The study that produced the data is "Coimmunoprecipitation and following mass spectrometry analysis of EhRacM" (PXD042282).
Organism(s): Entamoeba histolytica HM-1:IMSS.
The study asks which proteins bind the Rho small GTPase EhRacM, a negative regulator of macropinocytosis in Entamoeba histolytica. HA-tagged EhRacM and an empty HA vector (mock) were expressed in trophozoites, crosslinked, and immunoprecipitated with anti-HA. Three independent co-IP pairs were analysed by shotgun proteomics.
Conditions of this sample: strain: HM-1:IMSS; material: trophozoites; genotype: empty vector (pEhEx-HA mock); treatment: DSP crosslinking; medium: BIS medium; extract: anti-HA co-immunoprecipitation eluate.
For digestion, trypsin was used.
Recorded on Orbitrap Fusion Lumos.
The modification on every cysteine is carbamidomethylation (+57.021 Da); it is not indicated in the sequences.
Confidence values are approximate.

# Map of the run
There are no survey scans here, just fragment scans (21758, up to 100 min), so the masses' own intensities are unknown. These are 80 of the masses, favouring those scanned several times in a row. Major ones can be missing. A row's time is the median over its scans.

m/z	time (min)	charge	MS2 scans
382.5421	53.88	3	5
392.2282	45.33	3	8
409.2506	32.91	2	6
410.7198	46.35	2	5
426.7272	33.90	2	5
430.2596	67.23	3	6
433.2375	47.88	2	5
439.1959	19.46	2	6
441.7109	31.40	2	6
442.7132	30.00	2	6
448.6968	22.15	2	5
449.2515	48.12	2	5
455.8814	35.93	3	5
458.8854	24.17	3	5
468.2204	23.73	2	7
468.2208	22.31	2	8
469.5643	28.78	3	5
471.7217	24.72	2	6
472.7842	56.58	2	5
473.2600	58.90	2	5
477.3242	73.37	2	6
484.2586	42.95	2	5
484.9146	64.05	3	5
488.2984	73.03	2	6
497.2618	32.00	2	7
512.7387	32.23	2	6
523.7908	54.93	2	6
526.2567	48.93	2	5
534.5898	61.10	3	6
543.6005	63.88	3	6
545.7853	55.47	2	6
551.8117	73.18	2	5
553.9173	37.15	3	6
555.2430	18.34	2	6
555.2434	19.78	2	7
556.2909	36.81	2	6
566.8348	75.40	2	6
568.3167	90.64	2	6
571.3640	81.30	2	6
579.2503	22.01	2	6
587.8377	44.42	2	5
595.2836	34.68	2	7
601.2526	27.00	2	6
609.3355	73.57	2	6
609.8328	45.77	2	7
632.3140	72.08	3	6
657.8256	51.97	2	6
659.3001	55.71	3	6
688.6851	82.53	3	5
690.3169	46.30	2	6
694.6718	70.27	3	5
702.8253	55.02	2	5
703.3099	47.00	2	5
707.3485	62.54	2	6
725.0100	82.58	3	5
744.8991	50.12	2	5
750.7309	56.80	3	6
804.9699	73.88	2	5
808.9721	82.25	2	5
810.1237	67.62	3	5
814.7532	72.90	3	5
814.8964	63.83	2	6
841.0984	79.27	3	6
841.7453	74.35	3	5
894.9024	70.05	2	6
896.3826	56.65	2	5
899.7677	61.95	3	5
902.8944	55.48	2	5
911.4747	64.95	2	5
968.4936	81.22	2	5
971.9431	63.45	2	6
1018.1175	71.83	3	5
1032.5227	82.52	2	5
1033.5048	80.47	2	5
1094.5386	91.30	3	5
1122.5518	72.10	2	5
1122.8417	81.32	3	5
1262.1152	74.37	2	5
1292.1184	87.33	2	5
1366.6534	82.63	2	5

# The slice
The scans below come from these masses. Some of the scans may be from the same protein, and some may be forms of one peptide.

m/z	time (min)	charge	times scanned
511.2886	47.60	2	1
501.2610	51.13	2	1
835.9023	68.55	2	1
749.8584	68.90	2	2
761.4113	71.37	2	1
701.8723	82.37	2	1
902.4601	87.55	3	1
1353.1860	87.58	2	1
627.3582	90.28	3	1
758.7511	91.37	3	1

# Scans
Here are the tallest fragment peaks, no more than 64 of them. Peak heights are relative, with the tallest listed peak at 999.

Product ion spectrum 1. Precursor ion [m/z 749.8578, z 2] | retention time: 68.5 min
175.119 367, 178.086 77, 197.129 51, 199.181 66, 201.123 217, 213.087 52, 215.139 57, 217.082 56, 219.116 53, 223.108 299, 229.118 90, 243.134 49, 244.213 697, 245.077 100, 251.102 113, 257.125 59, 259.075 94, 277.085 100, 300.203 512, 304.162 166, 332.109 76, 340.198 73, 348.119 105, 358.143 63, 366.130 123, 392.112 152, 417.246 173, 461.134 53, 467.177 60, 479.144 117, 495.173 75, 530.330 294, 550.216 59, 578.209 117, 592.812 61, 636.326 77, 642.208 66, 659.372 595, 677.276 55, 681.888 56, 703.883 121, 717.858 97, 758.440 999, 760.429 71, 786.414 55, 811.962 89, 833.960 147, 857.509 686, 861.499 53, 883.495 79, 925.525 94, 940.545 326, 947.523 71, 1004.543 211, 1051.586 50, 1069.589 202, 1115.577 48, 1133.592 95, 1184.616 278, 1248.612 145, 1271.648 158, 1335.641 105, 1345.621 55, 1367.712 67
Peak assignments:
- y1, 175.119
- y2, 304.162
- y3, 417.246
- y4, 530.330
- y5, 659.372
- y6, 758.440
- y7, 857.509
- y8, 1004.543
- y9, 1133.592
- y10, 1248.612
- y11, 1335.641
- b2, 251.102
- b3, 366.130
- b4, 495.173
- b5, 642.208
- y8-CH4SO, 940.545
- y9-CH4SO, 1069.589
- y9-H2O, 1115.577
- y10-CH4SO, 1184.616
- y11-CH4SO, 1271.648
- b3-H2O, 348.119
- b5-CH4SO, 578.209
- b6-CH4SO, 677.276
- a2, 223.108
- a4, 467.177
- prec-CH4SO^2, 717.858
- VE-CO internal, 201.123
- EL-CO internal, 215.139
- DE-CO internal, 217.082
- VE internal, 229.118
- EL internal, 243.134
- DE internal, 245.077
- EM[Oxidation]-H2O internal, 259.075
- EM[Oxidation] internal, 277.085
- SDE internal, 332.109
- DEM[Oxidation] internal, 392.112
- SDEM[Oxidation] internal, 479.144
Call: YSDEM[Oxidation]VVELIER [99%]
Protein: Toxin resistance protein, putative (EHI_012570, C4LTP3)

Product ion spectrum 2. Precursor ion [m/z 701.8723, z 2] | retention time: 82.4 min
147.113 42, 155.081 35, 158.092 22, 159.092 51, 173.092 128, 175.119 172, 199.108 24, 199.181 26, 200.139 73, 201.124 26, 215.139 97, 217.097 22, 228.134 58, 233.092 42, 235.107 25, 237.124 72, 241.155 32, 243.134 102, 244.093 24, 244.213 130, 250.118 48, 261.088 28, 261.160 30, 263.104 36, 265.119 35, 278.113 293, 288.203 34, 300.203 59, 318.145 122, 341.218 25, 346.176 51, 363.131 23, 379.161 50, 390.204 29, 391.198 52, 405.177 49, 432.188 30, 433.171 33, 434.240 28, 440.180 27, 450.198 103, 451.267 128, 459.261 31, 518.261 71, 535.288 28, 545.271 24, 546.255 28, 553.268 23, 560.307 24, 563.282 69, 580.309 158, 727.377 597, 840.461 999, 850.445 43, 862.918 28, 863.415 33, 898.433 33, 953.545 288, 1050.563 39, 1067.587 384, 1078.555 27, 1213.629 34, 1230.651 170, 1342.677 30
Peak assignments:
- y1, 175.119
- y2, 288.203
- y3, 451.267
- y4, 580.309
- y5, 727.377
- y6, 840.461
- y7, 953.545
- y8, 1067.587
- y9, 1230.651
- b2, 173.092
- b4, 450.198
- b5, 563.282
- y1-NH3, 158.092
- y3-NH3, 434.240
- y8-NH3, 1050.563
- y9-NH3, 1213.629
- b2-H2O, 155.081
- b3-H2O, 318.145
- b4-H2O, 432.188
- b4-NH3, 433.171
- b5-H2O, 545.271
- b5-NH3, 546.255
- a5, 535.288
- NI-CO internal, 200.139
- NI internal, 228.134
- TY-CO internal, 237.124
- YN-CO internal, 250.118
- LF internal, 261.160
- TY internal, 265.119
- YN internal, 278.113
- NIL internal, 341.218
- TYN internal, 379.161
- LFE internal, 390.204
- YNI internal, 391.198
- FEY internal, 440.180
- LFEY internal, 553.268
Call: ATYNILFEYIR [99%]
Protein: Nucleolar complex protein 2 homolog, putative (EHI_105790, C4M9H6)

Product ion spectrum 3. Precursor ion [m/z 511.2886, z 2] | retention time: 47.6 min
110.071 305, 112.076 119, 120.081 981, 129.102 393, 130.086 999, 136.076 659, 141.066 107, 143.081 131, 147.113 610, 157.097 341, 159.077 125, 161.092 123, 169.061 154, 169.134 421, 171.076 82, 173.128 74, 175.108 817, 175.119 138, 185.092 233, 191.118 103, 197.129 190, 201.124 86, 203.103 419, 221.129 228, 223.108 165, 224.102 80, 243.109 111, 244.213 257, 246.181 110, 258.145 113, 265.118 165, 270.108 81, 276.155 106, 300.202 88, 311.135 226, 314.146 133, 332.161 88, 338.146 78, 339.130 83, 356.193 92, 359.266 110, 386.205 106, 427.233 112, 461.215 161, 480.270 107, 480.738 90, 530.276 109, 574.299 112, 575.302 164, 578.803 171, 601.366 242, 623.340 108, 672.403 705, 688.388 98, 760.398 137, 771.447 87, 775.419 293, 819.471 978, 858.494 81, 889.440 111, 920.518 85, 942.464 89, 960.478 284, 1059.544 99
Peak assignments:
- y1, 147.113
- y2, 246.181
- y3, 359.266
- y5, 601.366
- y6, 672.403
- y7, 819.471
- y8, 920.518
- b2, 203.103
- y1-H2O, 129.102
- y1-NH3, 130.086
- b2-H2O, 185.092
- b3-H2O, 332.161
- a2, 175.108
- NQ internal, 243.109
- ANQ internal, 314.146
- NQL internal, 356.193
- ANQL internal, 427.233
- FANQ internal, 461.215
- immonium F, 120.081
Call: TTFANQLVK [99%]
Protein: Toxin resistance protein, putative (EHI_012570, C4LTP3)
Probable second peptide in the scan: EGTSPVAEHISFEK (3+), giving y2 276.155, y5 623.340, y6 760.398, y7 889.440, y8 960.478, y9 1059.544

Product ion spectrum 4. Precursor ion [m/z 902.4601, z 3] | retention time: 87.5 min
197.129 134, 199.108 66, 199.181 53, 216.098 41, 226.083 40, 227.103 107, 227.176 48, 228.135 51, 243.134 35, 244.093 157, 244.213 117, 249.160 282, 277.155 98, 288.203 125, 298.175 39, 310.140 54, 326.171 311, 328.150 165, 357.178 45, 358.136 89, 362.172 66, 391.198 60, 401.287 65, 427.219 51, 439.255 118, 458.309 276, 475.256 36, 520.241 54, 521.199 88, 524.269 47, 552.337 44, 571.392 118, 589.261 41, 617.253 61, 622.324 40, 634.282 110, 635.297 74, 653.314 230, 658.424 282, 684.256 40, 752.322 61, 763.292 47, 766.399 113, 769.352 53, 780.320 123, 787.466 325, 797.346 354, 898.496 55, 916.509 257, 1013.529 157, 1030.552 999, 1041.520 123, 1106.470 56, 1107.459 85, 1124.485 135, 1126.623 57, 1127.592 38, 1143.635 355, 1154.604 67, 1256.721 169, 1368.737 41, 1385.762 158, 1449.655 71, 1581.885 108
Peak assignments:
- y2, 288.203
- y3, 401.287
- y4, 458.309
- y5, 571.392
- y6, 658.424
- y7, 787.466
- y8, 916.509
- y9, 1030.552
- y10, 1143.635
- y11, 1256.721
- y12, 1385.762
- y14, 1581.885
- b2, 277.155
- b3, 391.198
- b4, 520.241
- b5, 634.282
- b6, 797.346
- b9, 1124.485
- b12, 1449.655
- y8-H2O, 898.496
- y9-NH3, 1013.529
- y12-NH3, 1368.737
- b5-NH3, 617.253
- b6-NH3, 780.320
- b9-H2O, 1106.470
- b9-NH3, 1107.459
- a2, 249.160
- a6, 769.352
- PV internal, 197.129
- TP internal, 199.108
- LI-CO internal, 199.181
- NE-CO internal, 216.098
- NE-H2O internal, 226.083
- PE internal, 227.103
- LI internal, 227.176
- IN internal, 228.135
- EL internal, 243.134
- NE internal, 244.093
- TPV internal, 298.175
- PET-H2O internal, 310.140
- PVE internal, 326.171
- PET internal, 328.150
- INE internal, 357.178
- NEN internal, 358.136
- ETPV internal, 427.219
- PVEL internal, 439.255
- NENY internal, 521.199
- PETPV internal, 524.269
- PVELI internal, 552.337
- PETPVE internal, 653.314
Call: YINENYPETPVELINEESLGILR [99%]
Protein: Toxin resistance protein, putative (EHI_012570, C4LTP3)

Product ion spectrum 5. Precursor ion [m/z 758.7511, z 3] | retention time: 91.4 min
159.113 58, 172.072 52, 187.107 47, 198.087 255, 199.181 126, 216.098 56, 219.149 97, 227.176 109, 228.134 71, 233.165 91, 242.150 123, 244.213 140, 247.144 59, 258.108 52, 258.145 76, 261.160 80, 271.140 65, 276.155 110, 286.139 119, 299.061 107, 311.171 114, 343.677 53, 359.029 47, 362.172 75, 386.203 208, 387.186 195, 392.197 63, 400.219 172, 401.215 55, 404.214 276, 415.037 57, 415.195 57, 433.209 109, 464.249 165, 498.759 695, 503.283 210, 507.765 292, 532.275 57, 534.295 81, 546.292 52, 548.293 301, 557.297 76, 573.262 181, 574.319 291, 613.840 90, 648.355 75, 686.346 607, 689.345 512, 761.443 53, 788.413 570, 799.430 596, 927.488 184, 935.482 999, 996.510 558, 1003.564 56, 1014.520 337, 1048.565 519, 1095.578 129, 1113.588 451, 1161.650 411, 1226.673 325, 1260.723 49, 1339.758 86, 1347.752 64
Peak assignments:
- y2, 276.155
- y3, 404.214
- y4, 503.283
- y5, 574.319
- y6, 689.345
- y7, 788.413
- y8, 935.482
- y9, 1048.565
- y10, 1161.650
- y11, 1260.723
- y12, 1347.752
- b4, 415.195
- b6, 573.262
- b7, 686.346
- b7^2, 343.677
- b8, 799.430
- b8^2, 400.219
- b9, 927.488
- b9^2, 464.249
- b10, 1014.520
- b10^2, 507.765
- b11, 1113.588
- b11^2, 557.297
- b12, 1226.673
- b12^2, 613.840
- b13, 1339.758
- y2-H2O, 258.145
- y3-H2O, 386.203
- y3-NH3, 387.186
- b10-H2O, 996.510
- b10-H2O^2, 498.759
- b11-H2O, 1095.578
- b11-H2O^2, 548.293
- SV-CO internal, 159.113
- GN internal, 172.072
- SV internal, 187.107
- QS-H2O internal, 198.087
- LL-CO internal, 199.181
- QS internal, 216.098
- FV-CO internal, 219.149
- LL internal, 227.176
- VQ internal, 228.134
- LF-CO internal, 233.165
- LQ internal, 242.150
- FV internal, 247.144
- QE internal, 258.108
- LF internal, 261.160
- VDA internal, 286.139
- FVD internal, 362.172
- FVDA internal, 433.209
Call: KGNDSALLQSVLLFVDAVQEK [99%]
Protein: Nucleolar complex protein 2 homolog, putative (EHI_105790, C4M9H6)

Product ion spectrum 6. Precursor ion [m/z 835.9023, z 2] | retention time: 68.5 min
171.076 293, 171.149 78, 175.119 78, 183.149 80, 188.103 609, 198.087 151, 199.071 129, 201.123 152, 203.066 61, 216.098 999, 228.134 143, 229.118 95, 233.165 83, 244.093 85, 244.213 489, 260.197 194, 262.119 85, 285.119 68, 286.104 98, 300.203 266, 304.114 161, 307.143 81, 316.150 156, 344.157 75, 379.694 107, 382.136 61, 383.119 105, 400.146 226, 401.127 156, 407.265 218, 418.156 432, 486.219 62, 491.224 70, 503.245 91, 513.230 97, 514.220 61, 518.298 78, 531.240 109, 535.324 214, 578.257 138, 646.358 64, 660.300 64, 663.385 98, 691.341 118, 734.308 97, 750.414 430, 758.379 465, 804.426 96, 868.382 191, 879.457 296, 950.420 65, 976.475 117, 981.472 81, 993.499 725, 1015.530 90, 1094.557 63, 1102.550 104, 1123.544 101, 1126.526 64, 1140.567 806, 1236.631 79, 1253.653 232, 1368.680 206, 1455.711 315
Peak assignments:
- y2, 260.197
- y3, 407.265
- y4, 535.324
- y5, 663.385
- y6, 750.414
- y7, 879.457
- y8, 993.499
- y9, 1140.567
- y10, 1253.653
- y11, 1368.680
- y12, 1455.711
- b2, 216.098
- b4, 418.156
- b5, 531.240
- y4-NH3, 518.298
- y5-NH3, 646.358
- y8-NH3, 976.475
- y9-NH3, 1123.544
- y10-NH3, 1236.631
- b2-H2O, 198.087
- b2-NH3, 199.071
- b3-H2O, 285.119
- b3-NH3, 286.104
- b4-H2O, 400.146
- b4-NH3, 401.127
- b5-H2O, 513.230
- b6-H2O, 660.300
- a2, 188.103
- a5, 503.245
- DL-CO internal, 201.123
- SD internal, 203.066
- DL internal, 229.118
- NE internal, 244.093
- FN internal, 262.119
- TSD internal, 304.114
- SDL internal, 316.150
- SQQ internal, 344.157
- SQQF internal, 491.224
Call: NTSDLFNESQQFIK [99%]
Protein: Nucleolar complex protein 2 homolog, putative (EHI_105790, C4M9H6)

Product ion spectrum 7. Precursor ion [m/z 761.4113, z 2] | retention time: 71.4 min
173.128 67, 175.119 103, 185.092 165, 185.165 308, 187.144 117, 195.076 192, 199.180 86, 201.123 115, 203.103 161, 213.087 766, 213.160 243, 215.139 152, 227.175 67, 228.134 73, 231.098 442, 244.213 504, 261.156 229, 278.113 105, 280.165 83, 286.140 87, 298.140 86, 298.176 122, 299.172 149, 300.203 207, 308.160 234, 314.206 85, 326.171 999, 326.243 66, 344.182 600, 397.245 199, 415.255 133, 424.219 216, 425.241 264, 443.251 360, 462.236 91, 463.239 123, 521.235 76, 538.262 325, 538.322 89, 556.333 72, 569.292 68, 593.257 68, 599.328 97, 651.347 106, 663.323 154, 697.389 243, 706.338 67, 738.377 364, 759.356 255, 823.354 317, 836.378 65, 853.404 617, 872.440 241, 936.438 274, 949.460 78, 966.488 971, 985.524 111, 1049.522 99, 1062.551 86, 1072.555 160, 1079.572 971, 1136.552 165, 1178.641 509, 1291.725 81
Peak assignments:
- y2, 261.156
- y3, 424.219
- y4, 538.262
- y5, 651.347
- y6, 738.377
- y7, 853.404
- y8, 966.488
- y9, 1079.572
- y10, 1178.641
- y11, 1291.725
- b2, 231.098
- b3, 344.182
- b4, 443.251
- b5, 556.333
- y4-NH3, 521.235
- y7-NH3, 836.378
- y8-NH3, 949.460
- y9-NH3, 1062.551
- b2-H2O, 213.087
- b3-H2O, 326.171
- b4-H2O, 425.241
- b5-H2O, 538.322
- a2, 203.103
- a4, 415.255
- SL-CO internal, 173.128
- IV-CO internal, 185.165
- TI-CO internal, 187.144
- IL-CO internal, 199.180
- SL internal, 201.123
- IV internal, 213.160
- TI internal, 215.139
- IL internal, 227.175
- LN internal, 228.134
- NY internal, 278.113
- TIV internal, 314.206
- IVI internal, 326.243
Call: ETIVILDSLNYNK [99%]
Protein: Toxin resistance protein, putative (EHI_012570, C4LTP3)
Probable second peptide in the scan: GDLTSLLCGVM[Oxidation]ANR (2+), giving y1 175.119, b3 286.140, y6 663.323, y7 823.354, y8 936.438, y9 1049.522, y10 1136.552

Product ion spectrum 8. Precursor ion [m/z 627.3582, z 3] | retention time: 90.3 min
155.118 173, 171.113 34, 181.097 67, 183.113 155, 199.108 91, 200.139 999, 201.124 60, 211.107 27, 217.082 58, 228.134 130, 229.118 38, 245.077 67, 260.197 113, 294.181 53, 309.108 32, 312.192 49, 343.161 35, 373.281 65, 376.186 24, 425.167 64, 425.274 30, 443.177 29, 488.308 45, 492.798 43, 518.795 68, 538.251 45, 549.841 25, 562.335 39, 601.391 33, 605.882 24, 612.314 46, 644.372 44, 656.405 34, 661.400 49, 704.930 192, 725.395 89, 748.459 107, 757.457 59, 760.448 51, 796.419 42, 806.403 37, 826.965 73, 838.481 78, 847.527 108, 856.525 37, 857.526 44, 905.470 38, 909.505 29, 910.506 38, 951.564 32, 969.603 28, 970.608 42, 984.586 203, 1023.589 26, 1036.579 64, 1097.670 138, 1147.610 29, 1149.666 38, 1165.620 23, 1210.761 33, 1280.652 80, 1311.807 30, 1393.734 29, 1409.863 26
Peak assignments:
- y2, 260.197
- y3, 373.281
- y4, 488.308
- y5, 601.391
- y6, 748.459
- y7, 847.527
- y8, 984.586
- y8^2, 492.798
- y9, 1097.670
- y10, 1210.761
- y10^2, 605.882
- y11, 1311.807
- y11^2, 656.405
- y12^2, 704.930
- y14^2, 826.965
- b2, 228.134
- b3, 343.161
- y13-H2O^2, 760.448
- b2-NH3, 211.107
- a2, 200.139
- PT-CO internal, 171.113
- PT-H2O internal, 181.097
- PT internal, 199.108
- ID-CO internal, 201.124
- DE-CO internal, 217.082
- ID internal, 229.118
- DE internal, 245.077
- PTI-H2O internal, 294.181
- PTI internal, 312.192
- FID internal, 376.186
- PTIL internal, 425.274
- DEPT internal, 443.177
- PTILH internal, 562.335
- PTILHV internal, 661.400
Call: NIDEPTILHVFIDIIK [99%]
Protein: Nucleolar complex protein 2 homolog, putative (EHI_105790, C4M9H6)

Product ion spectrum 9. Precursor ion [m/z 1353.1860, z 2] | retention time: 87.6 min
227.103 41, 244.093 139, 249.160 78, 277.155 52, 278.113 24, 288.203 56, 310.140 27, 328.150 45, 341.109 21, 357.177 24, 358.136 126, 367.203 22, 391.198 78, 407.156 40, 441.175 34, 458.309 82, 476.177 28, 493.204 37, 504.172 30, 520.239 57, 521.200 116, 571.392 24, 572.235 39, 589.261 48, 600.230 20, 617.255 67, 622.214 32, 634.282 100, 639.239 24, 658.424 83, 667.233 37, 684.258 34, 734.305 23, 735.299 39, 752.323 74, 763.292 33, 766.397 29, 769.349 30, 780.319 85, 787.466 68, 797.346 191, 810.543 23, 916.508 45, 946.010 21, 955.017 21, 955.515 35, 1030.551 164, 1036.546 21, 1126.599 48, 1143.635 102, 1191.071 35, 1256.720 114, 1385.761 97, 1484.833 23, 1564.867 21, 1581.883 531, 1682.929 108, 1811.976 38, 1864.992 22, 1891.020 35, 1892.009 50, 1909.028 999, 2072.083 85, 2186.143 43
The same neutral mass as scan 4, in a different charge state and at about the same time. The peaks in common include scan 4's y6, y7, y8, y9, y10, y11, y12 and y14.
Peak assignments:
- y2, 288.203
- y4, 458.309
- y5, 571.392
- y6, 658.424
- y7, 787.466
- y8, 916.508
- y9, 1030.551
- y10, 1143.635
- y11, 1256.720
- y12, 1385.761
- y13, 1484.833
- y14, 1581.883
- y15, 1682.929
- y16, 1811.976
- y17, 1909.028
- y17^2, 955.017
- y18, 2072.083
- y18^2, 1036.546
- y19, 2186.143
- b2, 277.155
- b3, 391.198
- b4, 520.239
- b5, 634.282
- b6, 797.346
- y14-NH3, 1564.867
- y17-H2O, 1891.020
- y17-NH3, 1892.009
- y17-H2O^2, 946.010
- b5-NH3, 617.255
- b6-NH3, 780.319
- a2, 249.160
- a6, 769.349
- PE internal, 227.103
- NE internal, 244.093
- NY internal, 278.113
- PET-H2O internal, 310.140
- PET internal, 328.150
- INE internal, 357.177
- NEN internal, 358.136
- ENY internal, 407.156
- NENY internal, 521.200
- y17^2 isotope, 955.515
Call: YINENYPETPVELINEESLGILR [99%]
Protein: Toxin resistance protein, putative (EHI_012570, C4LTP3)

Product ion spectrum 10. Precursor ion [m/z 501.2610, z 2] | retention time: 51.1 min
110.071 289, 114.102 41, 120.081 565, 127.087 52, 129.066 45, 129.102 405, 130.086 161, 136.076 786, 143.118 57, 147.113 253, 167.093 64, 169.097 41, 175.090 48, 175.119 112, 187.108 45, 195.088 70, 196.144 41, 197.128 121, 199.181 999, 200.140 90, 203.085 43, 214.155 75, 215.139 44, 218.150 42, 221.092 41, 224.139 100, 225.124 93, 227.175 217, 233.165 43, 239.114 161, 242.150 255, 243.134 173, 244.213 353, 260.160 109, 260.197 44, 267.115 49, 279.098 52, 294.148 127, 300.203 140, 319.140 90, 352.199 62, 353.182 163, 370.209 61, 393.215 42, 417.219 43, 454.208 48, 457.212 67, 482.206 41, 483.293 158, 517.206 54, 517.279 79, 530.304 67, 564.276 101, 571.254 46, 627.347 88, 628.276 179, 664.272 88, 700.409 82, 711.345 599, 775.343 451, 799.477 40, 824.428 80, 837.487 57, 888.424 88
Peak assignments:
- y1, 147.113
- y2, 294.148
- y3, 457.212
- y4, 571.254
- y5, 628.276
- y6, 775.343
- y7, 888.424
- b2, 227.175
- y1-H2O, 129.102
- y1-NH3, 130.086
- y3-CH4SO, 393.215
- y5-CH4SO, 564.276
- y6-CH4SO, 711.345
- y7-CH4SO, 824.428
- a2, 199.181
- FGN internal, 319.140
- FGNY internal, 482.206
- immonium F, 120.081
- immonium Y, 136.076
Call: IIFGNYM[Oxidation]K [99%]
Protein: Nucleolar complex protein 2 homolog, putative (EHI_105790, C4M9H6)
Probable second peptide in the scan: AMVGIIAGGGR (2+), giving y1 175.119, b2 203.085, y5 417.219, y6 530.304, y8 700.409, y9 799.477

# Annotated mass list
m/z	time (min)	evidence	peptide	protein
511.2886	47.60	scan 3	TTFANQLVK	Toxin resistance protein, putative (C4LTP3)
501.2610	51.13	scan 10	IIFGNYM[Oxidation]K	Nucleolar complex protein 2 homolog, putative (C4M9H6)
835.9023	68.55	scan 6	NTSDLFNESQQFIK	Nucleolar complex protein 2 homolog, putative (C4M9H6)
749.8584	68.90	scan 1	YSDEM[Oxidation]VVELIER	Toxin resistance protein, putative (C4LTP3)
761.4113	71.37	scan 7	ETIVILDSLNYNK	Toxin resistance protein, putative (C4LTP3)
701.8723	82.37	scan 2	ATYNILFEYIR	Nucleolar complex protein 2 homolog, putative (C4M9H6)
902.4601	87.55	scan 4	YINENYPETPVELINEESLGILR	Toxin resistance protein, putative (C4LTP3)
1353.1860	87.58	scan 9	YINENYPETPVELINEESLGILR	Toxin resistance protein, putative (C4LTP3)
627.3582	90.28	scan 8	NIDEPTILHVFIDIIK	Nucleolar complex protein 2 homolog, putative (C4M9H6)
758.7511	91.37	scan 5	KGNDSALLQSVLLFVDAVQEK	Nucleolar complex protein 2 homolog, putative (C4M9H6)

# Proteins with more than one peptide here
- Scans 1, 3, 4, 7 and 9: 4 peptides of Toxin resistance protein, putative (EHI_012570, C4LTP3). These scans cover residues 15-46, 74-86 and 126-137 of its 276 residues.
- Scans 2, 5, 6, 8 and 10: 5 peptides of Nucleolar complex protein 2 homolog, putative (EHI_105790, C4M9H6). These scans cover residues 93-113, 156-171, 229-236, 244-257 and 266-276 of its 508 residues.